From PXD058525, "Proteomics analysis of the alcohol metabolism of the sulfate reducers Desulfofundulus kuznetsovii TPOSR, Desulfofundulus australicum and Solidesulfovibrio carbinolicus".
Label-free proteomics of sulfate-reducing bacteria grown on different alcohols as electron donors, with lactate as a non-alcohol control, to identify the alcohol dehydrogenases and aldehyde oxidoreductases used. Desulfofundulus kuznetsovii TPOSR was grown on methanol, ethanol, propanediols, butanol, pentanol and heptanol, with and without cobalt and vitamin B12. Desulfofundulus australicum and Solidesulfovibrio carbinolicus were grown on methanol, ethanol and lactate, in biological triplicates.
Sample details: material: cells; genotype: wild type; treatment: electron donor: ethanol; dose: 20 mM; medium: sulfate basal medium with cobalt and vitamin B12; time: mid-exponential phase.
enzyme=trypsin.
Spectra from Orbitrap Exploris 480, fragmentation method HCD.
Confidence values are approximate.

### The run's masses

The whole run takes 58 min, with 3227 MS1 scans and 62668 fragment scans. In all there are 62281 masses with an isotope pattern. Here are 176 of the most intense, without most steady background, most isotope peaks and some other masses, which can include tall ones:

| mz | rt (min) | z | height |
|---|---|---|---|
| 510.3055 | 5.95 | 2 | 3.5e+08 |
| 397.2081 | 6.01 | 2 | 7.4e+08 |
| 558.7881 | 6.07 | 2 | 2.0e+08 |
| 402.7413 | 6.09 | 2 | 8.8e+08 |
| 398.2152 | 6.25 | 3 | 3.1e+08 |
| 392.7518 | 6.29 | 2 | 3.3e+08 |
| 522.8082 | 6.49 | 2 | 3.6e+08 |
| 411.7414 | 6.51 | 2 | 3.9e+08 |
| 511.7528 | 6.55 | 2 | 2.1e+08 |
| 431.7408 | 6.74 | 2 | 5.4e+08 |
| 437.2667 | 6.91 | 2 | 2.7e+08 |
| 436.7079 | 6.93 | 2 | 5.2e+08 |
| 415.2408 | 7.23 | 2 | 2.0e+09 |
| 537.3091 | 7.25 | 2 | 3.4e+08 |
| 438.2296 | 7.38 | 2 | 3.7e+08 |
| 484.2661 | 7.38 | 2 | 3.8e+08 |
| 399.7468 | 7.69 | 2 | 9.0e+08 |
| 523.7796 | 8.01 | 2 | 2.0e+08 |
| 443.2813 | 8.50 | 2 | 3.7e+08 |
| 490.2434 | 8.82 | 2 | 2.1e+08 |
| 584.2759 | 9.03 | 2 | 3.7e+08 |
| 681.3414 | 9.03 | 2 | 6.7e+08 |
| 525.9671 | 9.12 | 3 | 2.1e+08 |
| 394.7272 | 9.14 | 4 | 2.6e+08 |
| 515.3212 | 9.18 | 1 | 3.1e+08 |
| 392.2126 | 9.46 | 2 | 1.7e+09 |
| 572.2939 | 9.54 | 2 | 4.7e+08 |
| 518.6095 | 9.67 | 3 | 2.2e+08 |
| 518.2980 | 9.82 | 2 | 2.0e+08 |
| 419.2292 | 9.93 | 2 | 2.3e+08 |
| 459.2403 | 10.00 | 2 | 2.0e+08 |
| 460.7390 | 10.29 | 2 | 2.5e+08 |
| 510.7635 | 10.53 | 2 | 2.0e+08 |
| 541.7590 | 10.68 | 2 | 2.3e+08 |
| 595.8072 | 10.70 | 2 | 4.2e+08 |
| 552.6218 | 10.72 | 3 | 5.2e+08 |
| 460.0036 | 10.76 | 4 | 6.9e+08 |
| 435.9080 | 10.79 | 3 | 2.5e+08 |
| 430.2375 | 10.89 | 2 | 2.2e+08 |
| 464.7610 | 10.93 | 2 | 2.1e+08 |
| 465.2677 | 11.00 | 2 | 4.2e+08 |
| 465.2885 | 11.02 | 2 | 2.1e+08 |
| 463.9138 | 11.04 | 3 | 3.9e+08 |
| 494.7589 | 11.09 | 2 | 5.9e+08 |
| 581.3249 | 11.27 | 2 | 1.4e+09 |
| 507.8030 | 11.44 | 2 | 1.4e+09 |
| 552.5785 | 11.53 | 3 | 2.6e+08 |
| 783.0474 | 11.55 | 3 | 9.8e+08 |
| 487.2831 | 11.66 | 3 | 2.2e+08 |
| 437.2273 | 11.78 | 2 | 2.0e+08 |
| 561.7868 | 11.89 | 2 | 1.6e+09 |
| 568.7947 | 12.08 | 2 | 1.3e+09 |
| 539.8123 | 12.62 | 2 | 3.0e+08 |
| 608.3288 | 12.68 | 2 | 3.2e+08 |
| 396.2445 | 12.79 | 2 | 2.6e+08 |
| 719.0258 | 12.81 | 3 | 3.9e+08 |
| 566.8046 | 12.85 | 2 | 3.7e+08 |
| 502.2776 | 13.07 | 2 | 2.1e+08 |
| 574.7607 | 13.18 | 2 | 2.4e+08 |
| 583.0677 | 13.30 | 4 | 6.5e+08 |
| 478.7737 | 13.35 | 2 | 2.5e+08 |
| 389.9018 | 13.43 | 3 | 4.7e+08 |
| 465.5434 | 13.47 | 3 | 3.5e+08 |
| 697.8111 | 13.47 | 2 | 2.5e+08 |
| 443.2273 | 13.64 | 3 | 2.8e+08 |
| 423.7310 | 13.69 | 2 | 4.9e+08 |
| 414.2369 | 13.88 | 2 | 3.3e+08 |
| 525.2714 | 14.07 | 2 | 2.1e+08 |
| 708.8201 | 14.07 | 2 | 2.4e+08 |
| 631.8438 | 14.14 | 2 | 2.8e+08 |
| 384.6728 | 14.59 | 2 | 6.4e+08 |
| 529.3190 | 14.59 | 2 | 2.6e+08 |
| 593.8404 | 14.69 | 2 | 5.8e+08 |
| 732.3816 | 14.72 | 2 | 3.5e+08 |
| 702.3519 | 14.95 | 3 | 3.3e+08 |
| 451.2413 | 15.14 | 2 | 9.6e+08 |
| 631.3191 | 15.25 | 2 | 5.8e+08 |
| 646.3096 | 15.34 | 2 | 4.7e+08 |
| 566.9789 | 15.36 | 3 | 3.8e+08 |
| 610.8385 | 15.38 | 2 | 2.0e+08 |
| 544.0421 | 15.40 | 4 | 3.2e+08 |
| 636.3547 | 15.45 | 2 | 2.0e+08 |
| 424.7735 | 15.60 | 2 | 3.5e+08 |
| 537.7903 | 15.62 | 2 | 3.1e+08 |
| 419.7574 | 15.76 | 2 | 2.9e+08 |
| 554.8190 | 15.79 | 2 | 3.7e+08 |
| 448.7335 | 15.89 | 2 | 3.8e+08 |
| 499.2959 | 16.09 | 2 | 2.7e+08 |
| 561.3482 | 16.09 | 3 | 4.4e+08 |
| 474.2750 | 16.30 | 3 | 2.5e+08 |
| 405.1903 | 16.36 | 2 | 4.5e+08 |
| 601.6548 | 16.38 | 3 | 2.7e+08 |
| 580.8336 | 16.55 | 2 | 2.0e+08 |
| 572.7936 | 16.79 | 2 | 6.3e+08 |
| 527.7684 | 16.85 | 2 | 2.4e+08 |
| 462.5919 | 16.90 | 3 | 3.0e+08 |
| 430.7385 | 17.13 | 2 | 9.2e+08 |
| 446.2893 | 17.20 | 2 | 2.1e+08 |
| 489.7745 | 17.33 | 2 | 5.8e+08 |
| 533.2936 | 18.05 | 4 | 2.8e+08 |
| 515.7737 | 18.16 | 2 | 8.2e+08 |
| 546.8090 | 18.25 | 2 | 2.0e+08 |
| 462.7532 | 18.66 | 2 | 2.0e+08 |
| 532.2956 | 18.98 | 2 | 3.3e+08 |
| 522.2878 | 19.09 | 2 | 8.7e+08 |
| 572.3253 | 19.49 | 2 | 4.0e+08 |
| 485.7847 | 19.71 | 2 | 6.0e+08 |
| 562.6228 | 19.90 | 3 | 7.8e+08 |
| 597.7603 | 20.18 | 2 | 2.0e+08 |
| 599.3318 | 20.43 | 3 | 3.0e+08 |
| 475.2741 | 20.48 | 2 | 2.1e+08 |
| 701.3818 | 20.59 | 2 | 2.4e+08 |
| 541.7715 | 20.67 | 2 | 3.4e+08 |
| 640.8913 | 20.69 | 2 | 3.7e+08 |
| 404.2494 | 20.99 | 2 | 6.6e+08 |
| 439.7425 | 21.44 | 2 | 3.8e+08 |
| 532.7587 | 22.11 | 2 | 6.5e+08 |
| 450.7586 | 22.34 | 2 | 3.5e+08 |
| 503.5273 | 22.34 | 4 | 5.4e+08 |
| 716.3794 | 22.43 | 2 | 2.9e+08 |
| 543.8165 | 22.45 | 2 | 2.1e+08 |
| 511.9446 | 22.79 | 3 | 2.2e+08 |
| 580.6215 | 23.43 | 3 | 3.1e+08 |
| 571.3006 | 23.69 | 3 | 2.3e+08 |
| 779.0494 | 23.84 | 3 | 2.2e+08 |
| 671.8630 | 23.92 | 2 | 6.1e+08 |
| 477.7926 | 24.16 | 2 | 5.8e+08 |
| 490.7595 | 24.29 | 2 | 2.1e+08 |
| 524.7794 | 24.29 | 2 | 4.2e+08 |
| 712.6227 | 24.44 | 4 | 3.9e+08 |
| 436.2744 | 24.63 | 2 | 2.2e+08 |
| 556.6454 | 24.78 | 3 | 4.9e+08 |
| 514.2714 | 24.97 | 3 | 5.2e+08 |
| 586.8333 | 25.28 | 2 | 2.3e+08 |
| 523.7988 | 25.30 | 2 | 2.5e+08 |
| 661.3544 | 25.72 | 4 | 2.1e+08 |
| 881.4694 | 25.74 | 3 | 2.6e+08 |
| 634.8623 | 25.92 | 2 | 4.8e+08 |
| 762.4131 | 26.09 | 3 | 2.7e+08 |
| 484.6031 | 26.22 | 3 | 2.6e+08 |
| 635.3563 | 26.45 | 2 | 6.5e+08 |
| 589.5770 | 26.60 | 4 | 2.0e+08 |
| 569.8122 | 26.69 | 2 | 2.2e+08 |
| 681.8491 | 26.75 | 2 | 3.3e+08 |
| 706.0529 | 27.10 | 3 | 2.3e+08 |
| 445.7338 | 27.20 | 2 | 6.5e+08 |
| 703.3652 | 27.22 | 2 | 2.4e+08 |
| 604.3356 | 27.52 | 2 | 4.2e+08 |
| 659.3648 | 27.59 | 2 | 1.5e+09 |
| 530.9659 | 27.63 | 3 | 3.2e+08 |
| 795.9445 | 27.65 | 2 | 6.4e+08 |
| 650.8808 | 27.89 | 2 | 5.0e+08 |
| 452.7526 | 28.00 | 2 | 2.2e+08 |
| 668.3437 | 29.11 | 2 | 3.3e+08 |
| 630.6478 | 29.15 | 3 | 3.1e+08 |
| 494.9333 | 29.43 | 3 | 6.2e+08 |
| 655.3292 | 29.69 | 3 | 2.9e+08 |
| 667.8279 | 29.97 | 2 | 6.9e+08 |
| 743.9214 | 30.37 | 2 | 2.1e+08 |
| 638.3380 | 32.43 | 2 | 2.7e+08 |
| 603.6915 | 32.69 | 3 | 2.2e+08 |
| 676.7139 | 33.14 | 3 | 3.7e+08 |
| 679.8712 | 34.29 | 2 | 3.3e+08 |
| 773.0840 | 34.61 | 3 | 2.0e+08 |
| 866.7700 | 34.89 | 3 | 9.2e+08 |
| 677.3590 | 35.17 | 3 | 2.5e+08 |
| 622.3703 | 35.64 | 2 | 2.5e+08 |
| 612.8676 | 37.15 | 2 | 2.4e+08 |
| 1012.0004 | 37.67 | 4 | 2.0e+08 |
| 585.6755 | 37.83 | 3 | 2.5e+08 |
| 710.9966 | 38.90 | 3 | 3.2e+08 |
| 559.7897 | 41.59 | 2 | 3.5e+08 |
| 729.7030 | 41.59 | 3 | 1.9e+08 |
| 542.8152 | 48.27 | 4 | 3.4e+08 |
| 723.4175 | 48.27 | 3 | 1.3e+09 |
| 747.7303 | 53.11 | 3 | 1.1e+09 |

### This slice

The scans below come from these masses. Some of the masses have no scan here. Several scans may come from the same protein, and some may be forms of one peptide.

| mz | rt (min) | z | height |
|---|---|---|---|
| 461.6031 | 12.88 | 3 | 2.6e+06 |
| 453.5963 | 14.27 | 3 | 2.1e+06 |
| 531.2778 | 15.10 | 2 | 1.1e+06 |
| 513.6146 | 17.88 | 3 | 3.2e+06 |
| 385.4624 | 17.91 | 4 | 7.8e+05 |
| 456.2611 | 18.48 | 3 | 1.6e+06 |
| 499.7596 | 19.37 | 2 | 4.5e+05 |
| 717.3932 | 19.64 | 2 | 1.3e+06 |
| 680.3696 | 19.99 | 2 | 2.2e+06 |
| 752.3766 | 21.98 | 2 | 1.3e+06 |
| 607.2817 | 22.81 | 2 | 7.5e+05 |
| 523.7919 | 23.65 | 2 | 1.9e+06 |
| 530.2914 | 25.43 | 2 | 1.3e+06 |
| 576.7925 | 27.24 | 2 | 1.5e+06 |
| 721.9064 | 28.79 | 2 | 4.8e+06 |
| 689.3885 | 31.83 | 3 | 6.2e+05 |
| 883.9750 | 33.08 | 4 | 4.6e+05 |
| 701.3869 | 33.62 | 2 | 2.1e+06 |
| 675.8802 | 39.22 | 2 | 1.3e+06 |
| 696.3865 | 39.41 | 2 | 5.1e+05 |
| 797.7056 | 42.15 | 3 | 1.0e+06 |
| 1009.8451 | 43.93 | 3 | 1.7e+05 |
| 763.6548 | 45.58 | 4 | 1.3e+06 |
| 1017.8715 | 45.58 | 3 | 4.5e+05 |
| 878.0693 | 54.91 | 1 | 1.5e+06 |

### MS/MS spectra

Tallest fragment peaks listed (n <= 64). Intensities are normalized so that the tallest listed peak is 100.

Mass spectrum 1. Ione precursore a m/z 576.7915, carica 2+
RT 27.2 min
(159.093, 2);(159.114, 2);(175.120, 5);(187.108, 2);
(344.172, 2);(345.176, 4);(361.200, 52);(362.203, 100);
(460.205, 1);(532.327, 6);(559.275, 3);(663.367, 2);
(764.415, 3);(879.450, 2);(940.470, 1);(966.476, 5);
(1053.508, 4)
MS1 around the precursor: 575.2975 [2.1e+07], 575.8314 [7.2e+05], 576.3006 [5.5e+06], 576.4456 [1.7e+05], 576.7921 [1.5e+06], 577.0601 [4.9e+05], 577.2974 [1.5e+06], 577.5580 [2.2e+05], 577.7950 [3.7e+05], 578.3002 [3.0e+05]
Annotation: [(159.114, "a_2"), (175.120, "y_1"), (187.108, "b_2"), (532.327, "y_4"), (663.367, "y_5"), (764.415, "y_6"), (879.450, "y_7"), (966.476, "y_8"), (1053.508, "y_9")]
Call: VSSDTMPLFR (prob. 99%)
From: Acriflavine resistance protein B (C3Y92_12860, A0A4P6HRX9, Solidesulfovibrio carbinolicus)

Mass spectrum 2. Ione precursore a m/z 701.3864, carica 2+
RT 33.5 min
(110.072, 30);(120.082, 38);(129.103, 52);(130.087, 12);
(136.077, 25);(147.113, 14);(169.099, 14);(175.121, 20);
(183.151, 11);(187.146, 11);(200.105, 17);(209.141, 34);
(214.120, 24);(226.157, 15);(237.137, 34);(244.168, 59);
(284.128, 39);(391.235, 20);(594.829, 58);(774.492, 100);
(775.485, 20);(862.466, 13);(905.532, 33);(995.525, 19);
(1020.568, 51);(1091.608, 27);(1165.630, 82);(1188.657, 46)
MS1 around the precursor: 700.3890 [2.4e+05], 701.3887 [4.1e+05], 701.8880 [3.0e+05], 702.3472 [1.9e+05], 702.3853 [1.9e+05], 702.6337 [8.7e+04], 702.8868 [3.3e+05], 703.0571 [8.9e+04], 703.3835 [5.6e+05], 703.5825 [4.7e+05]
Annotation: [(136.077, "immonium Y"), (169.099, "int PA"), (175.121, "y_1"), (214.120, "b_2"), (284.128, "int PAD"), (594.829, "y_10^2"), (774.492, "y_6"), (905.532, "y_7"), (1020.568, "y_8"), (1091.608, "y_9"), (1188.657, "y_10")]
Call: VNPADMPIIYIR (prob. 99%)
From: Acriflavine resistance protein B (C3Y92_12860, A0A4P6HRX9, Solidesulfovibrio carbinolicus)

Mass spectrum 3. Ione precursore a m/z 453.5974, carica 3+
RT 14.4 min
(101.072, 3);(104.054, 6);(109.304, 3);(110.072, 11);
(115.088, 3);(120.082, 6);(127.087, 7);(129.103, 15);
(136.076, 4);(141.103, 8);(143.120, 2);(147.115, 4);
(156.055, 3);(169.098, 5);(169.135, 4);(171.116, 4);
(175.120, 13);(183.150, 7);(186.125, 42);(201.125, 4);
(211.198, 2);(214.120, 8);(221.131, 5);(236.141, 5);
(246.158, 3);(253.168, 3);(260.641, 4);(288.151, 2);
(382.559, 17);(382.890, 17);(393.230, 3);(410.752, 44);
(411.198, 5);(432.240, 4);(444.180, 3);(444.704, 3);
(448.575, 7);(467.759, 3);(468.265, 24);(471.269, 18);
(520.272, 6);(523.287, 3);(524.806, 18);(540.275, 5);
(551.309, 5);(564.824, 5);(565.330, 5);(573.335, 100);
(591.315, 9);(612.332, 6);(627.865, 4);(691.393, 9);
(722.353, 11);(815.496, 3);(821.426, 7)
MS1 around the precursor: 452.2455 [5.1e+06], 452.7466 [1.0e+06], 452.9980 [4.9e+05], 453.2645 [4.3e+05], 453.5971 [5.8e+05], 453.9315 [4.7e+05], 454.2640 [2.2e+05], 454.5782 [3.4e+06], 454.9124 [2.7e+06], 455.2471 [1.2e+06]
Annotation: [(110.072, "immonium H"), (175.120, "y_1"), (186.125, "a_2"), (214.120, "b_2"), (246.158, "y_2"), (382.559, "y_10^3"), (382.890, "y_10^3 iso1"), (410.752, "y_7^2"), (468.265, "y_8^2"), (524.806, "y_9^2"), (551.309, "y_5"), (564.824, "y_10-17^2"), (565.330, "y_10-17^2 iso1"), (573.335, "y_10^2")]
Call: NVPLDLRPHAAR (prob. 99%)
From: DNA ligase (ligA, A0A4P6HS16, Solidesulfovibrio carbinolicus)

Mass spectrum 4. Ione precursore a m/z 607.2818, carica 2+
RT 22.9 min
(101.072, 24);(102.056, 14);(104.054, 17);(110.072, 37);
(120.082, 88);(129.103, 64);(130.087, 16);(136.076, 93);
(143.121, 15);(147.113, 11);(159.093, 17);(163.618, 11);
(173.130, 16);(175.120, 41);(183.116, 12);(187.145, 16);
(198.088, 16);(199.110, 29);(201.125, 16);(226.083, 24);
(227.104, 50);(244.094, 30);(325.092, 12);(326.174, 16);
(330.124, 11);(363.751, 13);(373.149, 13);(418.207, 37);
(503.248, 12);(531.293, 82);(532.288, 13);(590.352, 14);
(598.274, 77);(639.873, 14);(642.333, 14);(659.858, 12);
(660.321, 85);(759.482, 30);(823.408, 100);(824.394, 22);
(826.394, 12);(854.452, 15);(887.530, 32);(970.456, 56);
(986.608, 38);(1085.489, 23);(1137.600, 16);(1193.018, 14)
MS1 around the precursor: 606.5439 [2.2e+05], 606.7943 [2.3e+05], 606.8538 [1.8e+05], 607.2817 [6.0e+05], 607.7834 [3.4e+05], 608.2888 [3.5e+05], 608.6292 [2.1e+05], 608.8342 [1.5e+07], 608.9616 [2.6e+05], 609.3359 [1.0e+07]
Annotation: [(101.072, "a_1"), (102.056, "immonium E"), (120.082, "immonium F"), (136.076, "immonium Y"), (175.120, "y_1"), (226.083, "b_2-18"), (244.094, "b_2"), (373.149, "b_3-18"), (418.207, "y_3"), (531.293, "y_4"), (598.274, "precursor-18^2"), (642.333, "y_5-18"), (660.321, "y_5"), (823.408, "y_6"), (970.456, "y_7"), (1085.489, "y_8")]
Call: QDFYELNER (prob. 99%)
From: DNA ligase (ligA, A0A4P6HS16, Solidesulfovibrio carbinolicus)

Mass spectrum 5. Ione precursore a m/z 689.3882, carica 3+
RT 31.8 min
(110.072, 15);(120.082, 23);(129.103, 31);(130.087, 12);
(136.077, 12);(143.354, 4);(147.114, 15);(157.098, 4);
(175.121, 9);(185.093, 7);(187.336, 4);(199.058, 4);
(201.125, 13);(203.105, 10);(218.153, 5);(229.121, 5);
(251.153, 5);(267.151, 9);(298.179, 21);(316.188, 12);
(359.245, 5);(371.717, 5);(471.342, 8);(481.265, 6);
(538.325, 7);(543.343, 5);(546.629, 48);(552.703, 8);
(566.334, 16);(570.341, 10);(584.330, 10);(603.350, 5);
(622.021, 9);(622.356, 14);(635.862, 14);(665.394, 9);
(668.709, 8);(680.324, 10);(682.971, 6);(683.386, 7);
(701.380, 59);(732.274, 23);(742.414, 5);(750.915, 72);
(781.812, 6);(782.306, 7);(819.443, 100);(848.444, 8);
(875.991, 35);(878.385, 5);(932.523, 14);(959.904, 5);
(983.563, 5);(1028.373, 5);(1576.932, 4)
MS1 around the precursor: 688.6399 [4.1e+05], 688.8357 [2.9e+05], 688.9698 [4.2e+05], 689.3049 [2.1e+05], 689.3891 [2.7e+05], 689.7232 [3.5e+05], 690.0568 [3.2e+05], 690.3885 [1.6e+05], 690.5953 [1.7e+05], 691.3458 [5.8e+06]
Annotation: [(110.072, "immonium H"), (129.103, "int GV-28"), (157.098, "int GV"), (175.121, "y_1"), (185.093, "b_2-18"), (203.105, "b_2"), (251.153, "int LH"), (298.179, "b_3-18"), (316.188, "b_3"), (371.717, "y_7^2"), (481.265, "int LHVM"), (566.334, "b_5"), (570.341, "y_11^2"), (584.330, "y_16^3"), (622.021, "y_17^3"), (622.356, "y_17^3 iso1"), (635.862, "y_12^2"), (665.394, "b_6"), (683.386, "precursor-18^3"), (701.380, "y_13^2"), (742.414, "y_7"), (750.915, "y_14^2"), (819.443, "y_15^2"), (875.991, "y_16^2"), (932.523, "y_17^2")]
Call: TTLLHVMMGLARPQSGVVR (prob. 99%)
From: ABC transporter ATP-binding protein (C3Y92_10695, A0A4P6HM28, Solidesulfovibrio carbinolicus)

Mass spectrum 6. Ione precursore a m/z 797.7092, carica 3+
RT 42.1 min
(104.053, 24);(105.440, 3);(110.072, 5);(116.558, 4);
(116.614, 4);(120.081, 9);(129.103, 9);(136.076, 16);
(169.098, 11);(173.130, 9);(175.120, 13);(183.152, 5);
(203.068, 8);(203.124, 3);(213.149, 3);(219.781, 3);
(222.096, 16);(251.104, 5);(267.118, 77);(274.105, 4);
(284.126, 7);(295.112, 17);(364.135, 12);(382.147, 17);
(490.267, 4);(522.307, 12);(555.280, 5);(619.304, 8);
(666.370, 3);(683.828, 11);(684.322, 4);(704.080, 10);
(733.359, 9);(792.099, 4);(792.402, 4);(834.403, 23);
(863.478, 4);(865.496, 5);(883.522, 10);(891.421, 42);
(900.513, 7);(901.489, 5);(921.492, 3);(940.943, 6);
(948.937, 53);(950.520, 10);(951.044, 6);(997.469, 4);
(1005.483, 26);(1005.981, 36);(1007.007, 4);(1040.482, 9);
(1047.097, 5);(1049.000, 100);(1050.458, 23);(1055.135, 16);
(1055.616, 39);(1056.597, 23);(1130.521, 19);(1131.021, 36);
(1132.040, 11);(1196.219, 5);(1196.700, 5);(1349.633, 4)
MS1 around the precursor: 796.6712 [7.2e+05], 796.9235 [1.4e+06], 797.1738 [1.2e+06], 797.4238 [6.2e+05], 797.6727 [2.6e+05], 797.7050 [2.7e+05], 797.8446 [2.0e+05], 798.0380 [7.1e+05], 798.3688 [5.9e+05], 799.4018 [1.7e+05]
Annotation: [(104.053, "immonium M"), (120.081, "immonium F"), (136.076, "immonium Y"), (175.120, "y_1"), (251.104, "int YS"), (267.118, "a_2"), (295.112, "b_2"), (364.135, "b_3-18"), (382.147, "b_3"), (490.267, "y_7^2"), (522.307, "y_4"), (619.304, "y_9^2"), (683.828, "y_10^2"), (733.359, "y_11^2"), (834.403, "y_13^2"), (891.421, "y_14^2"), (948.937, "y_15^2"), (1005.483, "y_16^2"), (1005.981, "y_16^2 iso1"), (1040.482, "y_17-17^2"), (1049.000, "y_17^2"), (1130.521, "y_18^2"), (1131.021, "y_18^2 iso1"), (1349.633, "y_10-17")]
Call: MYSLDNAMVEEEWRDFVTR (prob. 90%)
From: DNA ligase (ligA, A0A4P6HS16, Solidesulfovibrio carbinolicus)

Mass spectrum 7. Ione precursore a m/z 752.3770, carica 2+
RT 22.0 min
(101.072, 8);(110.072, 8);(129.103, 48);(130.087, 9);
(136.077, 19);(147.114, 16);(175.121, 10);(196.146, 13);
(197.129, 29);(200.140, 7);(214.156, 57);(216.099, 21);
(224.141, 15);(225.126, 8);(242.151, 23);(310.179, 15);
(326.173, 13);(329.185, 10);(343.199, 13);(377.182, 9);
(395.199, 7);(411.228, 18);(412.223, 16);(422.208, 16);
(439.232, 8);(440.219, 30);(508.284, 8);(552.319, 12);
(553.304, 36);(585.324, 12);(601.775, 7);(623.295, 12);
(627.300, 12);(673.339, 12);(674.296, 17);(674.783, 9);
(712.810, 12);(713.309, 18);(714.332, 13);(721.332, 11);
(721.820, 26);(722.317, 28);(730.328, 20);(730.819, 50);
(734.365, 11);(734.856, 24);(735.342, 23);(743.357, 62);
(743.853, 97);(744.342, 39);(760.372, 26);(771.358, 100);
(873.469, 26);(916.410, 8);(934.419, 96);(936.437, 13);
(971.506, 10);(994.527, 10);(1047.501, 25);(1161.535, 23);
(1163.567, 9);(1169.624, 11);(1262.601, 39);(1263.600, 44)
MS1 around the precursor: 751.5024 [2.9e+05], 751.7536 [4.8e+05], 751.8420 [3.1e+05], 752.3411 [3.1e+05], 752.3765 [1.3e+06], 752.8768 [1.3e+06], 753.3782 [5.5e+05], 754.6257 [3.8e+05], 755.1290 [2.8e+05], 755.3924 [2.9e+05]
Annotation: [(101.072, "a_1"), (129.103, "y_1-18"), (130.087, "y_1-17"), (136.077, "immonium Y"), (147.114, "y_1"), (214.156, "a_2"), (216.099, "int TN"), (224.141, "b_2-18"), (225.126, "b_2-17"), (242.151, "b_2"), (310.179, "y_2"), (326.173, "b_3-17"), (329.185, "int LTN"), (343.199, "b_3"), (377.182, "y_7-18^2"), (411.228, "y_3"), (439.232, "b_4-18"), (440.219, "b_4-17"), (552.319, "b_5-18"), (553.304, "b_5-17"), (623.295, "y_11-17^2"), (627.300, "y_5"), (714.332, "y_6"), (743.357, "precursor-18^2"), (743.853, "precursor-17^2"), (771.358, "y_7"), (916.410, "y_8-18"), (934.419, "y_8"), (1047.501, "y_9"), (1161.535, "y_10"), (1262.601, "y_11"), (1263.600, "y_11 iso1")]
Call: QLTNLYGSTDTYK (prob. 99%)
From: Acriflavine resistance protein B (C3Y92_12860, A0A4P6HRX9, Solidesulfovibrio carbinolicus)

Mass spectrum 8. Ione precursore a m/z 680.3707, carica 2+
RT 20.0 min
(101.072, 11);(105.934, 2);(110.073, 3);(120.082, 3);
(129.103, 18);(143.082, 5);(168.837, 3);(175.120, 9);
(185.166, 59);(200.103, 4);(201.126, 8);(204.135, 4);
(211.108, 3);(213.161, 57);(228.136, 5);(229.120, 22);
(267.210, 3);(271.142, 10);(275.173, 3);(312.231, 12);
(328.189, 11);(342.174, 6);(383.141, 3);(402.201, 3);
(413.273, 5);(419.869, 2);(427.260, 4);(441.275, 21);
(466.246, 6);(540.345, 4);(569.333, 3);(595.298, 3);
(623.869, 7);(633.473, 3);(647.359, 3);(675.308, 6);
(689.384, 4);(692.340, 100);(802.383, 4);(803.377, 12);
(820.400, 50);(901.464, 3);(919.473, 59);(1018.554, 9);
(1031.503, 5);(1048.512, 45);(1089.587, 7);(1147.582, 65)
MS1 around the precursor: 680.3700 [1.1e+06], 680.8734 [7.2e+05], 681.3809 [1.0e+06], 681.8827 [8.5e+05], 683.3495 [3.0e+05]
Annotation: [(101.072, "immonium Q"), (175.120, "y_1"), (185.166, "a_2"), (201.126, "int VE-28"), (211.108, "int VE-18"), (213.161, "b_2"), (228.136, "int VQ"), (229.120, "int VE"), (312.231, "b_3"), (328.189, "int VEV"), (441.275, "b_4"), (466.246, "y_3"), (540.345, "b_5"), (675.308, "y_5-17"), (692.340, "y_5"), (802.383, "y_6-18"), (803.377, "y_6-17"), (820.400, "y_6"), (901.464, "y_7-18"), (919.473, "y_7"), (1048.512, "y_8"), (1147.582, "y_9")]
Call: VIVEVQPEYQR (prob. 99%)
From: Acriflavine resistance protein B (C3Y92_12860, A0A4P6HRX9, Solidesulfovibrio carbinolicus)

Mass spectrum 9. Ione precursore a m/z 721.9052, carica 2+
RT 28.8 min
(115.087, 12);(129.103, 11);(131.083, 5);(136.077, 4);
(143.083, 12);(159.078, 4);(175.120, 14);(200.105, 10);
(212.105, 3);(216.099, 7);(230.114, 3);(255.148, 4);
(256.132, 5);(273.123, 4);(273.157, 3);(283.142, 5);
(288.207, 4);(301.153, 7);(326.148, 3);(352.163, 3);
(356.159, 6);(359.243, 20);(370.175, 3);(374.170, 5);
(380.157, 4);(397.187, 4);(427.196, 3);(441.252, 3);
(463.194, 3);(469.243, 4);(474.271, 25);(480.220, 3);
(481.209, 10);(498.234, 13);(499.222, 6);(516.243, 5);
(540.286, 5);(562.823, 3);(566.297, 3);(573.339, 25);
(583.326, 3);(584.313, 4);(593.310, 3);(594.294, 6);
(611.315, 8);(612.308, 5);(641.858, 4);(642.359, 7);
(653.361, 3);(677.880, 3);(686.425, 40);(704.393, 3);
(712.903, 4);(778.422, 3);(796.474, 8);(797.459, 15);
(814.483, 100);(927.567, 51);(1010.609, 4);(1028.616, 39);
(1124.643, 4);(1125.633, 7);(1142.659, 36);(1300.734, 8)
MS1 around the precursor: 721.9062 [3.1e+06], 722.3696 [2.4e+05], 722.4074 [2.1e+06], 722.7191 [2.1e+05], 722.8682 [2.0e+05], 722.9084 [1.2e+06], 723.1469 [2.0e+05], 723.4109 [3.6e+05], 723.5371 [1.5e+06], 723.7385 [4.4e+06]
Annotation: [(115.087, "a_2"), (131.083, "int GT-28"), (143.083, "b_2"), (159.078, "int GT"), (175.120, "y_1"), (200.105, "b_3"), (212.105, "int AGT-18"), (216.099, "int TN"), (230.114, "int AGT"), (273.123, "int GTN"), (273.157, "a_4"), (283.142, "b_4-18"), (288.207, "y_2"), (301.153, "b_4"), (359.243, "y_3"), (374.170, "int GTNT"), (397.187, "b_5-18"), (474.271, "y_4"), (498.234, "b_6-18"), (499.222, "b_6-17"), (516.243, "b_6"), (562.823, "y_10-18^2"), (573.339, "y_5"), (611.315, "b_7-18"), (612.308, "b_7-17"), (641.858, "y_12-18^2"), (642.359, "y_12-17^2"), (677.880, "y_13-17^2"), (686.425, "y_6"), (712.903, "precursor-18^2"), (796.474, "y_7-18"), (797.459, "y_7-17"), (814.483, "y_7"), (927.567, "y_8"), (1010.609, "y_9-18"), (1028.616, "y_9"), (1124.643, "y_10-18"), (1125.633, "y_10-17"), (1142.659, "y_10"), (1300.734, "y_12")]
Call: AAGTNTIQLVDAIR (prob. 99%)
From: Acriflavine resistance protein B (C3Y92_12860, A0A4P6HRX9, Solidesulfovibrio carbinolicus)

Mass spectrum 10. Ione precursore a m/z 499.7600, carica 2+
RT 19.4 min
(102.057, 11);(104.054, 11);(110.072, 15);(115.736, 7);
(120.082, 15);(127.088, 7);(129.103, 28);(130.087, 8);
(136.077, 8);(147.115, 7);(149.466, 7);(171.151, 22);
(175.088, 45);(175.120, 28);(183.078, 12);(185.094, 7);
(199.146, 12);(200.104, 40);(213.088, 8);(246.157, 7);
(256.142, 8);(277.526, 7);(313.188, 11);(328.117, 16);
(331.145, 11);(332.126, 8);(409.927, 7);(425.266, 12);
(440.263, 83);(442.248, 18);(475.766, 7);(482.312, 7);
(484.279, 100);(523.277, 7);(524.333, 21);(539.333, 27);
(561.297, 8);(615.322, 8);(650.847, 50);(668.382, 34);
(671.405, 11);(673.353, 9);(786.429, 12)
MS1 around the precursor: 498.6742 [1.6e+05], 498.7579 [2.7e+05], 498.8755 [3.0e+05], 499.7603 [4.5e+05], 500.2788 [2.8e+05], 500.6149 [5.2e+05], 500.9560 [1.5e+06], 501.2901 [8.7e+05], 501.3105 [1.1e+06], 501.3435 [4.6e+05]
Annotation: [(110.072, "immonium H"), (120.082, "immonium F"), (175.120, "y_1"), (185.094, "a_2"), (213.088, "b_2"), (328.117, "b_3"), (425.266, "y_3"), (442.248, "y_7^2"), (524.333, "y_4"), (671.405, "y_5"), (786.429, "y_6")]
Call: DPDFVLHR (prob. 99%)
From: ABC transporter ATP-binding protein (C3Y92_10695, A0A4P6HM28, Solidesulfovibrio carbinolicus)

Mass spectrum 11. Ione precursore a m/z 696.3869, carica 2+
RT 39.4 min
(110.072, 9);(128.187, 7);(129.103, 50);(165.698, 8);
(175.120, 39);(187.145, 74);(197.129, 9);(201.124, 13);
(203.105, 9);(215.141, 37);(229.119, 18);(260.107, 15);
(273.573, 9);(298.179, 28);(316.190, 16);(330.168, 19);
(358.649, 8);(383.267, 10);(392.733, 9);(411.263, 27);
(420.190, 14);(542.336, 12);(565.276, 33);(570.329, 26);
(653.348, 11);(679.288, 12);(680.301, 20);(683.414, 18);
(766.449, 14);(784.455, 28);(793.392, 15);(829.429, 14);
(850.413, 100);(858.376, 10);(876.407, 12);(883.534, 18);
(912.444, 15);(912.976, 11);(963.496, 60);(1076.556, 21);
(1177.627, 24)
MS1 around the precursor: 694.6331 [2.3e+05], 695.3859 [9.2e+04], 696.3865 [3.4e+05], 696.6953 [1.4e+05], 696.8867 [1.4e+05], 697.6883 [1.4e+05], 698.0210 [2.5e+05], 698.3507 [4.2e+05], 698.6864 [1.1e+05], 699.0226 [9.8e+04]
Annotation: [(175.120, "y_1"), (187.145, "a_2"), (197.129, "b_2-18"), (201.124, "int LD-28"), (215.141, "b_2"), (229.119, "int LD"), (298.179, "b_3-18"), (316.190, "b_3"), (411.263, "b_4-18"), (565.276, "y_5"), (680.301, "y_6"), (793.392, "y_7"), (850.413, "y_8"), (963.496, "y_9"), (1177.627, "y_11")]
Call: TLTLLGLDGFADR (prob. 99%)
From: ABC transporter ATP-binding protein (C3Y92_10695, A0A4P6HM28, Solidesulfovibrio carbinolicus)

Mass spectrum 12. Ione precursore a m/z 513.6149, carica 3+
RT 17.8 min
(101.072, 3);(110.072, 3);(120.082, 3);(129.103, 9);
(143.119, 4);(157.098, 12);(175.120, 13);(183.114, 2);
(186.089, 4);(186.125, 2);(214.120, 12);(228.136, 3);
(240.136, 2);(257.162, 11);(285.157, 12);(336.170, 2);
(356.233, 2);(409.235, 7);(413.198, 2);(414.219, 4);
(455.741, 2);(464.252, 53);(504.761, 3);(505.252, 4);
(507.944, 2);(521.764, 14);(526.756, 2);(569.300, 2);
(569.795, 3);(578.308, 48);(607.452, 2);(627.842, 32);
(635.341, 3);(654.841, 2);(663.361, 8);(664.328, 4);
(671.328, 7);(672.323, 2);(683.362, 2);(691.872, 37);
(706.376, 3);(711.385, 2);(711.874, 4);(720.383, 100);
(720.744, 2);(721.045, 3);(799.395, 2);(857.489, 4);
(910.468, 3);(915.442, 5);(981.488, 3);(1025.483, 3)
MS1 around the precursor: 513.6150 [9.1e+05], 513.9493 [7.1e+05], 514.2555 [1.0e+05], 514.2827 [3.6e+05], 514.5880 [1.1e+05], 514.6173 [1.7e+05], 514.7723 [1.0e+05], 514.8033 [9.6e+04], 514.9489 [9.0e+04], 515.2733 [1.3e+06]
Annotation: [(110.072, "immonium H"), (120.082, "immonium F"), (129.103, "a_2"), (157.098, "b_2"), (175.120, "y_1"), (186.089, "int GGA"), (186.125, "a_3"), (214.120, "b_3"), (228.136, "int GAV"), (257.162, "a_4"), (285.157, "b_4"), (409.235, "y_3"), (455.741, "y_8-17^2"), (464.252, "y_8^2"), (521.764, "y_9^2"), (569.300, "y_10-18^2"), (569.795, "y_10-17^2"), (578.308, "y_10^2"), (627.842, "y_11^2"), (635.341, "y_5-17"), (654.841, "y_12-17^2"), (663.361, "y_12^2"), (683.362, "y_13-17^2"), (691.872, "y_13^2"), (706.376, "y_6-17"), (711.874, "y_14-17^2"), (720.383, "y_14^2"), (910.468, "y_8-17")]
Call: VGGAVLDGFASRPHR (prob. 99%)
From: DNA ligase (ligA, A0A4P6HS16, Solidesulfovibrio carbinolicus)

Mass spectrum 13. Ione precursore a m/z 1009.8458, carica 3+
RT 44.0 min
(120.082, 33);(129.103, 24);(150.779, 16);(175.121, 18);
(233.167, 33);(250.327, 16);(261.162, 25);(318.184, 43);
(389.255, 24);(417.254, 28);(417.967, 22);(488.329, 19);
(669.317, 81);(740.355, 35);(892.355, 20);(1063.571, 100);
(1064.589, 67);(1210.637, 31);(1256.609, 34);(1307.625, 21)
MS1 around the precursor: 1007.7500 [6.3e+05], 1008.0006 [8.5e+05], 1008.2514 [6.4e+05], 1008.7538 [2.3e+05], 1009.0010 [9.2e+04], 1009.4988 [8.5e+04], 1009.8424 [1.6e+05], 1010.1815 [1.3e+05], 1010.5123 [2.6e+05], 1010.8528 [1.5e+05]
Annotation: [(120.082, "immonium F"), (175.121, "y_1"), (233.167, "a_2"), (261.162, "b_2"), (318.184, "b_3"), (389.255, "a_4"), (417.254, "b_4"), (669.317, "y_5"), (740.355, "y_6"), (1063.571, "y_9"), (1210.637, "y_10"), (1256.609, "y_24^2")]
Call: FIGVVGVGGPNTSMNNAAMFPLLAPMEHR (prob. 90%)
From: Acriflavine resistance protein B (C3Y92_12860, A0A4P6HRX9, Solidesulfovibrio carbinolicus)

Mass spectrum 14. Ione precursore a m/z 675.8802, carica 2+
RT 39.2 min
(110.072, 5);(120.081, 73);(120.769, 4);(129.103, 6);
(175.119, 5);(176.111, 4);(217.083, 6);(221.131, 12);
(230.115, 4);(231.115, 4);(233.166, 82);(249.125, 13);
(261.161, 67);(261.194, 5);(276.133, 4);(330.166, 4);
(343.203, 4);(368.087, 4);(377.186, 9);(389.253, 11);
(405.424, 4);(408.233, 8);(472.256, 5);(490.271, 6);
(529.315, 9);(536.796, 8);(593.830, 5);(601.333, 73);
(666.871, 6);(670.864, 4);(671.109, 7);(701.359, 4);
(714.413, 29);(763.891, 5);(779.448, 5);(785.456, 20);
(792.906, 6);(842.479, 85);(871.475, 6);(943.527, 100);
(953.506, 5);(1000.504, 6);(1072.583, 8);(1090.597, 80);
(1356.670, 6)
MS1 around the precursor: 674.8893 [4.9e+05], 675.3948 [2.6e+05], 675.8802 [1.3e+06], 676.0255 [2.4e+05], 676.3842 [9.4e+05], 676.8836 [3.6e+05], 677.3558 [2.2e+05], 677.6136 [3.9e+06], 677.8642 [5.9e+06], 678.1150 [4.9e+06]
Annotation: [(120.081, "immonium F"), (175.119, "y_1"), (221.131, "int FT-28"), (230.115, "int TGA"), (231.115, "int FT-18"), (233.166, "a_2"), (249.125, "int FT"), (261.161, "b_2"), (377.186, "int FTGA"), (389.253, "y_3"), (408.233, "b_3"), (536.796, "y_10-18^2"), (593.830, "y_11-17^2"), (601.333, "y_5"), (666.871, "precursor-18^2"), (714.413, "y_6"), (785.456, "y_7"), (842.479, "y_8"), (943.527, "y_9"), (1072.583, "y_10-18"), (1090.597, "y_10")]
Call: FLFTGALPDLTR (prob. 99%)
From: DNA ligase (ligA, A0A4P6HS16, Solidesulfovibrio carbinolicus)
Apparently also in the isolation window: TDIAVAVVDAAEGLGDPERK, 3+, precursor 676.02. Ions: b_2 217.083, b_3 330.166, y_4 529.315, y_6 701.359, y_9 1000.504

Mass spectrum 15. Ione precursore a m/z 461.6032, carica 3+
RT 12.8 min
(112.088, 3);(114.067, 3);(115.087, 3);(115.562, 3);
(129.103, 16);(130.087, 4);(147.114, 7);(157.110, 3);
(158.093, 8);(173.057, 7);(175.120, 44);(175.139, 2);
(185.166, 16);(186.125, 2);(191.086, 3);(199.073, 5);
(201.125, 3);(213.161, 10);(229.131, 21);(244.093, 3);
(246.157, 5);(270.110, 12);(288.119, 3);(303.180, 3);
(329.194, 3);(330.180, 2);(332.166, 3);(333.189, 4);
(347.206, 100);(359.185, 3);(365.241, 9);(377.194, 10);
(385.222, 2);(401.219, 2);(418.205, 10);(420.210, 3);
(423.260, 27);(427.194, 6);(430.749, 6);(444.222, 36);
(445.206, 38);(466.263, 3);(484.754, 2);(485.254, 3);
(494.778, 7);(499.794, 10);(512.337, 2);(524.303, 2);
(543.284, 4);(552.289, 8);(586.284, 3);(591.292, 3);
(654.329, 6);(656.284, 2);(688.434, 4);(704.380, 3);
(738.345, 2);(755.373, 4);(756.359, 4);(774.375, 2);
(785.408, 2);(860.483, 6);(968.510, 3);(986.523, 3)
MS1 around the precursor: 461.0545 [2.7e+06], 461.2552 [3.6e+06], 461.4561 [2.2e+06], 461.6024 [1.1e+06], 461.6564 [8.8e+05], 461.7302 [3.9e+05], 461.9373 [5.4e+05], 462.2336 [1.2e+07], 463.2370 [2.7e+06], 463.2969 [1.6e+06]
Annotation: [(112.088, "immonium R-17"), (157.110, "y_1-18"), (158.093, "y_1-17"), (175.120, "y_1"), (201.125, "a_2"), (365.241, "y_6^2"), (385.222, "b_3"), (423.260, "y_11^3"), (499.794, "y_9^2"), (512.337, "y_4-17"), (654.329, "b_6"), (738.345, "b_7-17"), (755.373, "b_7")]
Call: DLRPGDTVVVRR (prob. 90%)
From: DNA ligase (ligA, A0A4P6HS16, Solidesulfovibrio carbinolicus)

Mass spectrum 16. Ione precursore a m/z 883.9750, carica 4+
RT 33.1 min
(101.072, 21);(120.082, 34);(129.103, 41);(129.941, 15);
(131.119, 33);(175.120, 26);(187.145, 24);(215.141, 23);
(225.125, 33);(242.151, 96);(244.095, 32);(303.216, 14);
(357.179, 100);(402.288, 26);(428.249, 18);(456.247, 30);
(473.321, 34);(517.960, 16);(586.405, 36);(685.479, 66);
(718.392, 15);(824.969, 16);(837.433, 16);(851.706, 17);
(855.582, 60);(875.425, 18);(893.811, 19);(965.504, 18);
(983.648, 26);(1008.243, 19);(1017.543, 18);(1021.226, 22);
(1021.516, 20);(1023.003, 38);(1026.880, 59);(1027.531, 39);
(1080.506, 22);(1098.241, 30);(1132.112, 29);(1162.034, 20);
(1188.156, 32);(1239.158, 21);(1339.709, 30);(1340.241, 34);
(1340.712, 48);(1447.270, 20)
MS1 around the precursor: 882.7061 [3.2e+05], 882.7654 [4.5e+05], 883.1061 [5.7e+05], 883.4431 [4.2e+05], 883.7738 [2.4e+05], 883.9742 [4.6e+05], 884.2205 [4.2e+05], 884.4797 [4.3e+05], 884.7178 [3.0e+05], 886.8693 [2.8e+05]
Annotation: [(101.072, "immonium Q"), (120.082, "immonium F"), (175.120, "y_1"), (187.145, "int TI-28"), (215.141, "int TI"), (225.125, "b_2-17"), (242.151, "b_2"), (244.095, "int QD"), (303.216, "y_2"), (357.179, "b_3"), (402.288, "y_3"), (456.247, "b_4"), (473.321, "y_4"), (586.405, "y_5"), (685.479, "y_6"), (824.969, "y_14^2"), (855.582, "y_8"), (983.648, "y_9"), (1188.156, "y_21^2"), (1339.709, "y_24^2")]
Call: LQDVGQTIDSTINDKNAAFFDQQQGIVIAVKR (prob. 90%)
From: Acriflavine resistance protein B (C3Y92_12860, A0A4P6HRX9, Solidesulfovibrio carbinolicus)

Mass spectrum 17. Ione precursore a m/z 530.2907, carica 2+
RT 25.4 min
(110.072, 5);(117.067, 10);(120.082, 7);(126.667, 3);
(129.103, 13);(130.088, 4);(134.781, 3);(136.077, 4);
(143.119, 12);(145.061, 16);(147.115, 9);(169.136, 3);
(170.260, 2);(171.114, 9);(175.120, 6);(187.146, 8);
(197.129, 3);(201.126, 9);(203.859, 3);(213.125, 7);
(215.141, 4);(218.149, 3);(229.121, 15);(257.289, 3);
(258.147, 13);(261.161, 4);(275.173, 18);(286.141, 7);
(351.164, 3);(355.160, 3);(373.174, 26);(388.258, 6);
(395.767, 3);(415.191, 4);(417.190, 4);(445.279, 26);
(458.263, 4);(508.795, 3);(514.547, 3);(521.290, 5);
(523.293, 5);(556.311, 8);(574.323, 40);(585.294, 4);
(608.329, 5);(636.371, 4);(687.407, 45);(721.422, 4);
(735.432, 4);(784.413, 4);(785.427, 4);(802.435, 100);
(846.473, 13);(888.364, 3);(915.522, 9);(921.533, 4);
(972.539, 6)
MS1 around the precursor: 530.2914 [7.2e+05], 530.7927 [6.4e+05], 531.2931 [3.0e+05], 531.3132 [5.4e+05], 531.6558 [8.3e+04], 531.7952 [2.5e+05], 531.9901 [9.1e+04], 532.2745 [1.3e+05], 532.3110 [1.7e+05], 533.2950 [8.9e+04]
Annotation: [(117.067, "a_2"), (129.103, "y_1-18"), (130.088, "y_1-17"), (143.119, "int GL-28"), (145.061, "b_2"), (147.115, "y_1"), (171.114, "int GL"), (201.126, "y_2-17"), (218.149, "y_2"), (229.121, "int LD"), (258.147, "b_3"), (275.173, "y_3"), (286.141, "int GLD"), (355.160, "b_4-18"), (373.174, "b_4"), (388.258, "y_4"), (445.279, "y_5"), (458.263, "y_9^2"), (521.290, "precursor-18^2"), (556.311, "y_6-18"), (574.323, "y_6"), (687.407, "y_7"), (802.435, "y_8"), (915.522, "y_9"), (972.539, "y_10")]
Call: SGLDIEGLGAK (prob. 99%)
From: DNA ligase (ligA, A0A4P6HS16, Solidesulfovibrio carbinolicus)

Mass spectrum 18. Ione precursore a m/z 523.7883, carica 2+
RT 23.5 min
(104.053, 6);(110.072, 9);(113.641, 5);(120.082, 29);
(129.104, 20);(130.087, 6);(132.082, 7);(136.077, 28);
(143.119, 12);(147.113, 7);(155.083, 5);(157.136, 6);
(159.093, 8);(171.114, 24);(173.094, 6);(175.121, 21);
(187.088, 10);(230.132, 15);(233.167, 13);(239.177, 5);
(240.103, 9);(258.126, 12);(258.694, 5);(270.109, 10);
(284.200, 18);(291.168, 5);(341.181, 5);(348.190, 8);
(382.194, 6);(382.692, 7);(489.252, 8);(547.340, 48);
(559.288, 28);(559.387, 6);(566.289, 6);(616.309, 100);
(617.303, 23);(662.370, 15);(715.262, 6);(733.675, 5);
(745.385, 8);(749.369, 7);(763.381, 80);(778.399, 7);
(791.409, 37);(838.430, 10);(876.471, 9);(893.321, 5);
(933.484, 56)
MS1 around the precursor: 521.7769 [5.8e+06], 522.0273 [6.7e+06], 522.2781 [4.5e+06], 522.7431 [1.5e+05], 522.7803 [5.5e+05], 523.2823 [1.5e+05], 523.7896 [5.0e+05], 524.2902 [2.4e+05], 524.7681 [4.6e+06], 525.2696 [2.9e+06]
Annotation: [(120.082, "immonium F"), (129.104, "y_1-18"), (130.087, "y_1-17"), (143.119, "a_2"), (147.113, "y_1"), (155.083, "int GP"), (171.114, "b_2"), (284.200, "b_3"), (291.168, "y_3"), (348.190, "y_4"), (382.194, "y_8^2"), (559.288, "y_6"), (616.309, "y_7"), (763.381, "y_8"), (876.471, "y_9"), (933.484, "y_10")]
Call: IGLFGPNGSGK (prob. 99%)
From: ABC transporter ATP-binding protein (C3Y92_10695, A0A4P6HM28, Solidesulfovibrio carbinolicus)

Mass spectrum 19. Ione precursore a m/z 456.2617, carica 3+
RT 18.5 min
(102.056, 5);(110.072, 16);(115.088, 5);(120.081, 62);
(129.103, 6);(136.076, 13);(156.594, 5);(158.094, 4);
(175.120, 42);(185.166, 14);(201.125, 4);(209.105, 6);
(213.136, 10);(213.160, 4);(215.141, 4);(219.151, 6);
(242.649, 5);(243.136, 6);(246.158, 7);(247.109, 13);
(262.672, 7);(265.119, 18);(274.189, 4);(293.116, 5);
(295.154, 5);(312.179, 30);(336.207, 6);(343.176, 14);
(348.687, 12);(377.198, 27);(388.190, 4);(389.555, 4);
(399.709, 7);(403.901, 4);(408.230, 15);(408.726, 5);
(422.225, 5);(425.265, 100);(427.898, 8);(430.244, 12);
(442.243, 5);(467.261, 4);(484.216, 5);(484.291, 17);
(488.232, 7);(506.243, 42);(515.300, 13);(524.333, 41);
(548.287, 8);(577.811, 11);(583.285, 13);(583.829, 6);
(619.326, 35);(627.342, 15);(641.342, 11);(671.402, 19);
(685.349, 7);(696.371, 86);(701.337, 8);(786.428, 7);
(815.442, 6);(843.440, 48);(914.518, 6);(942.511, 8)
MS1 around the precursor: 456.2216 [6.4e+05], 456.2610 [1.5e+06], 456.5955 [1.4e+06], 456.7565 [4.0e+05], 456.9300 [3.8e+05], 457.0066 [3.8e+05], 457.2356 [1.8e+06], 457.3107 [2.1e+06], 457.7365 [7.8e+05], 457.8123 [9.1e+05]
Relative to scan 10, this peptide measures about 368.26 Da heavier. Shared peaks include scan 10's y_1, y_3, y_4, y_5, y_6 and y_7^2. Shifted by that mass: that scan's b_3 to 696.371 (b_6 here).
Annotation: [(110.072, "immonium H"), (120.081, "immonium F"), (156.594, "y_2^2"), (158.094, "y_1-17"), (175.120, "y_1"), (185.166, "a_2"), (213.136, "y_3^2"), (213.160, "b_2"), (242.649, "b_4^2"), (262.672, "y_4^2"), (295.154, "y_2-17"), (312.179, "y_2"), (336.207, "y_5^2"), (348.687, "b_6^2"), (422.225, "b_7^2"), (425.265, "y_3"), (442.243, "y_7^2"), (467.261, "b_4-17"), (484.216, "int RDPD"), (484.291, "b_4"), (524.333, "y_4"), (577.811, "y_9^2"), (627.342, "y_10^2"), (671.402, "y_5"), (696.371, "b_6"), (786.428, "y_6"), (815.442, "a_7"), (843.440, "b_7"), (914.518, "a_8"), (942.511, "b_8")]
Call: LVRDPDFVLHR (prob. 99%)
From: ABC transporter ATP-binding protein (C3Y92_10695, A0A4P6HM28, Solidesulfovibrio carbinolicus)

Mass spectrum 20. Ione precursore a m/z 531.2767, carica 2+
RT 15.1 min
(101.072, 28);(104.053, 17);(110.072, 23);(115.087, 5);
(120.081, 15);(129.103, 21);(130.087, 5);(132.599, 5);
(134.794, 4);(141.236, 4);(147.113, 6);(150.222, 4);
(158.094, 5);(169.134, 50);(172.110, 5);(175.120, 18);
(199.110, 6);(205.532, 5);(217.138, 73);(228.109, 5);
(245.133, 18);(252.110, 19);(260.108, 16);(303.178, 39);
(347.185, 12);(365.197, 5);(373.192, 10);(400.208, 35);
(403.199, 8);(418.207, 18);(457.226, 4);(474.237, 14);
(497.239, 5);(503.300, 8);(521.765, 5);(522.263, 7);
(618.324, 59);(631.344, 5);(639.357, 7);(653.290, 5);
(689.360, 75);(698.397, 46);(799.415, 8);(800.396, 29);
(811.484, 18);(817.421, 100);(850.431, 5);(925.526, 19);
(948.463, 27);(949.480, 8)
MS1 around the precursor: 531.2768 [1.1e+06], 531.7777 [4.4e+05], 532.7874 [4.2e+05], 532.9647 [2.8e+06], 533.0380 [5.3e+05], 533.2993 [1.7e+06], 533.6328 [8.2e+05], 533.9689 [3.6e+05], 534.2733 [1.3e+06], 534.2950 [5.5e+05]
Annotation: [(101.072, "immonium Q"), (104.053, "immonium M"), (158.094, "y_1-17"), (175.120, "y_1"), (217.138, "a_2"), (245.133, "b_2"), (260.108, "int MQ"), (303.178, "y_3"), (373.192, "b_3"), (400.208, "y_8-18^2"), (418.207, "y_4"), (618.324, "y_6"), (689.360, "y_7"), (799.415, "y_8-18"), (800.396, "y_8-17"), (817.421, "y_8"), (948.463, "y_9")]
Call: IMQASLDGAR (prob. 99%)
From: Acriflavine resistance protein B (C3Y92_12860, A0A4P6HRX9, Solidesulfovibrio carbinolicus)

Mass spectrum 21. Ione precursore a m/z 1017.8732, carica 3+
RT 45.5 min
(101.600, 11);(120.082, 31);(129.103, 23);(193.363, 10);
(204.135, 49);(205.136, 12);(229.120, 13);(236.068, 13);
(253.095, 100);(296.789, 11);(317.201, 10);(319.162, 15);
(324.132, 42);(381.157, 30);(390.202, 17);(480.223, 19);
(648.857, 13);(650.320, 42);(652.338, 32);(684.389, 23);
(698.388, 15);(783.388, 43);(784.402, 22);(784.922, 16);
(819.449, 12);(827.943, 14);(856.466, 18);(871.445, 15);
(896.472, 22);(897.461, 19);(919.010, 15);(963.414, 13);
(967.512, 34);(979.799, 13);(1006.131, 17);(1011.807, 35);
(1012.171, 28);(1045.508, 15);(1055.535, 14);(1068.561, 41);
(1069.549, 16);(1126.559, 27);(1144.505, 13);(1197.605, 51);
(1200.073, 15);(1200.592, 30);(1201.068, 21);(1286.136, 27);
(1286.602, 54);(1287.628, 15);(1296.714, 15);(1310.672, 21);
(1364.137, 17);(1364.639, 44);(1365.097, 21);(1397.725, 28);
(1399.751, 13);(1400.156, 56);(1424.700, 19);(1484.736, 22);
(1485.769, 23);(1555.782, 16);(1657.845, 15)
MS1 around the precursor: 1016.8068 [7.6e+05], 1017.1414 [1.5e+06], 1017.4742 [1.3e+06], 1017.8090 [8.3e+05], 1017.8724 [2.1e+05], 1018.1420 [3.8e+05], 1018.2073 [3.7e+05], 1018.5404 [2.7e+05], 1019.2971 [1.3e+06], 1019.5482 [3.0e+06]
Annotation: [(229.120, "b_2"), (317.201, "y_3"), (648.857, "b_12^2"), (652.338, "y_6"), (698.388, "b_13^2"), (783.388, "y_7"), (819.449, "b_16-17^2"), (827.943, "b_16^2"), (856.466, "b_7"), (871.445, "b_17^2"), (896.472, "y_8"), (919.010, "b_18-18^2"), (967.512, "y_9"), (1012.171, "precursor-17^3"), (1055.535, "b_9"), (1068.561, "y_10"), (1069.549, "b_21-18^2"), (1197.605, "y_11"), (1296.714, "b_12"), (1310.672, "y_12"), (1397.725, "y_13"), (1484.736, "y_14"), (1555.782, "y_15")]
Call: IDIDRDKAQALGVTASSIETALMTAYAAR (prob. 99%)
From: Acriflavine resistance protein B (C3Y92_12860, A0A4P6HRX9, Solidesulfovibrio carbinolicus)
Apparently also in the isolation window: DHAGVGDFYGMFEAQEIFDRIPYADGK, 3+, precursor 1016.80. Ions: y_2 204.135, b_2 253.095, y_3 319.162, b_3 324.132, b_4 381.157, y_4 390.202, b_5 480.223, y_6 650.320

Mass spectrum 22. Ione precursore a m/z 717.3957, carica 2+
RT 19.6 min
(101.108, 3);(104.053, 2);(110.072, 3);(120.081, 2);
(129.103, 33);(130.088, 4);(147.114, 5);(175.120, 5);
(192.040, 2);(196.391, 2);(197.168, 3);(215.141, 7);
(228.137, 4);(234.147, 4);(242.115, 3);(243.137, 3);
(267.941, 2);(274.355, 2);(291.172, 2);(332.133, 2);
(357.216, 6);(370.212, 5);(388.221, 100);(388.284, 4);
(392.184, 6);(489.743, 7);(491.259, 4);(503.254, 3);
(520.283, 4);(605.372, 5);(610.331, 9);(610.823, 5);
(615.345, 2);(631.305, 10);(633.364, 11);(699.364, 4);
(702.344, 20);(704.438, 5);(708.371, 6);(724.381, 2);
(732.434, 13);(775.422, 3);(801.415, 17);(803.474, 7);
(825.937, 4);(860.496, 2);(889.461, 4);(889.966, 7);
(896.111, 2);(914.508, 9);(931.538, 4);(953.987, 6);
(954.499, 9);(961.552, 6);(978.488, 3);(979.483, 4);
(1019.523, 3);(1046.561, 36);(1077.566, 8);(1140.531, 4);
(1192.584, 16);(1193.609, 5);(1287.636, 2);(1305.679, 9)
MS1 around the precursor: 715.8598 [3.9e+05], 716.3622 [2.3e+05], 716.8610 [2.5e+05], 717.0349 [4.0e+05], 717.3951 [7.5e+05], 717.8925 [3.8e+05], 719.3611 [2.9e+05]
Annotation: [(101.108, "a_1"), (129.103, "y_1-18"), (130.088, "y_1-17"), (147.114, "y_1"), (228.137, "int VAG"), (234.147, "y_2"), (242.115, "int PGS"), (291.172, "y_3"), (357.216, "b_3"), (370.212, "y_4-18"), (388.221, "y_4"), (392.184, "int LDY"), (503.254, "y_5"), (520.283, "b_4"), (605.372, "a_5"), (615.345, "b_5-18"), (631.305, "y_7"), (633.364, "b_5"), (702.344, "y_8"), (704.438, "a_6"), (708.371, "precursor-18^2"), (732.434, "b_6"), (801.415, "y_9"), (803.474, "b_7"), (860.496, "b_8"), (914.508, "y_10"), (931.538, "b_9"), (1046.561, "b_10"), (1077.566, "y_11"), (1192.584, "y_12"), (1305.679, "y_13")]
Call: KLDYLVAGADPGSK (prob. 90%)
From: DNA ligase (ligA, A0A4P6HS16, Solidesulfovibrio carbinolicus)

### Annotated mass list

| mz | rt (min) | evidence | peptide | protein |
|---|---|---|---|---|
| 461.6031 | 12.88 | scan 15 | DLRPGDTVVVRR | ligA |
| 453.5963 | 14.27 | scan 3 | NVPLDLRPHAAR | ligA |
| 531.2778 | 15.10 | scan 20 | IMQASLDGAR | Acriflavine resistance protein B (A0A4P6HRX9) |
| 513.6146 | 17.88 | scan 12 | VGGAVLDGFASRPHR | ligA |
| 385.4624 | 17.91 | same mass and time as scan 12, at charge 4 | VGGAVLDGFASRPHR | ligA |
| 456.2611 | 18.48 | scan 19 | LVRDPDFVLHR | ABC transporter ATP-binding protein (A0A4P6HM28) |
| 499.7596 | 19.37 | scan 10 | DPDFVLHR | ABC transporter ATP-binding protein (A0A4P6HM28) |
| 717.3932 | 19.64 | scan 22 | KLDYLVAGADPGSK | ligA |
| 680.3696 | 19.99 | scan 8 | VIVEVQPEYQR | Acriflavine resistance protein B (A0A4P6HRX9) |
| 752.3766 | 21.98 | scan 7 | QLTNLYGSTDTYK | Acriflavine resistance protein B (A0A4P6HRX9) |
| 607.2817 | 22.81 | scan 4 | QDFYELNER | ligA |
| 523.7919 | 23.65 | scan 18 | IGLFGPNGSGK | ABC transporter ATP-binding protein (A0A4P6HM28) |
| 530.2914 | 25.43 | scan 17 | SGLDIEGLGAK | ligA |
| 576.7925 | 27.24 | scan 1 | VSSDTMPLFR | Acriflavine resistance protein B (A0A4P6HRX9) |
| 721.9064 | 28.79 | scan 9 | AAGTNTIQLVDAIR | Acriflavine resistance protein B (A0A4P6HRX9) |
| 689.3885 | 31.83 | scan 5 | TTLLHVMMGLARPQSGVVR | ABC transporter ATP-binding protein (A0A4P6HM28) |
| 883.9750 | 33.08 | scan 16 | LQDVGQTIDSTINDKNAAFFDQQQGIVIAVKR | Acriflavine resistance protein B (A0A4P6HRX9) |
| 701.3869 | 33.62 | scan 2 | VNPADMPIIYIR | Acriflavine resistance protein B (A0A4P6HRX9) |
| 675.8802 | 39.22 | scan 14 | FLFTGALPDLTR | ligA |
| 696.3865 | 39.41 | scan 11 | TLTLLGLDGFADR | ABC transporter ATP-binding protein (A0A4P6HM28) |
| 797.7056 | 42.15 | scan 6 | MYSLDNAMVEEEWRDFVTR | ligA |
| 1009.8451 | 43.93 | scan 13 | FIGVVGVGGPNTSMNNAAMFPLLAPMEHR | Acriflavine resistance protein B (A0A4P6HRX9) |
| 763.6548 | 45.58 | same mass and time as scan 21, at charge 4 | IDIDRDKAQALGVTASSIETALMTAYAAR | Acriflavine resistance protein B (A0A4P6HRX9) |
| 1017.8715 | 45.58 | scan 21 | IDIDRDKAQALGVTASSIETALMTAYAAR | Acriflavine resistance protein B (A0A4P6HRX9) |
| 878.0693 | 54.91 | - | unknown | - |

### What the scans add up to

- Scans 1, 2, 7, 8, 9, 13, 16, 20 and 21: 9 peptides of Acriflavine resistance protein B (C3Y92_12860, A0A4P6HRX9, Solidesulfovibrio carbinolicus). These scans cover residues 130-151, 254-299, 418-427, 586-614 and 701-753 of its 1024 residues.
- Scans 3, 4, 6, 12, 14, 15, 17 and 22: 8 peptides of DNA ligase (ligA, A0A4P6HS16, Solidesulfovibrio carbinolicus). These scans cover residues 64-78, 81-99, 160-171, 191-199, 384-395, 462-472, 619-630 and 651-664 of its 701 residues.
- Scans 5, 10, 11, 18 and 19: 5 peptides of ABC transporter ATP-binding protein (C3Y92_10695, A0A4P6HM28, Solidesulfovibrio carbinolicus). These scans cover residues 36-65, 125-137 and 216-226 of its 241 residues.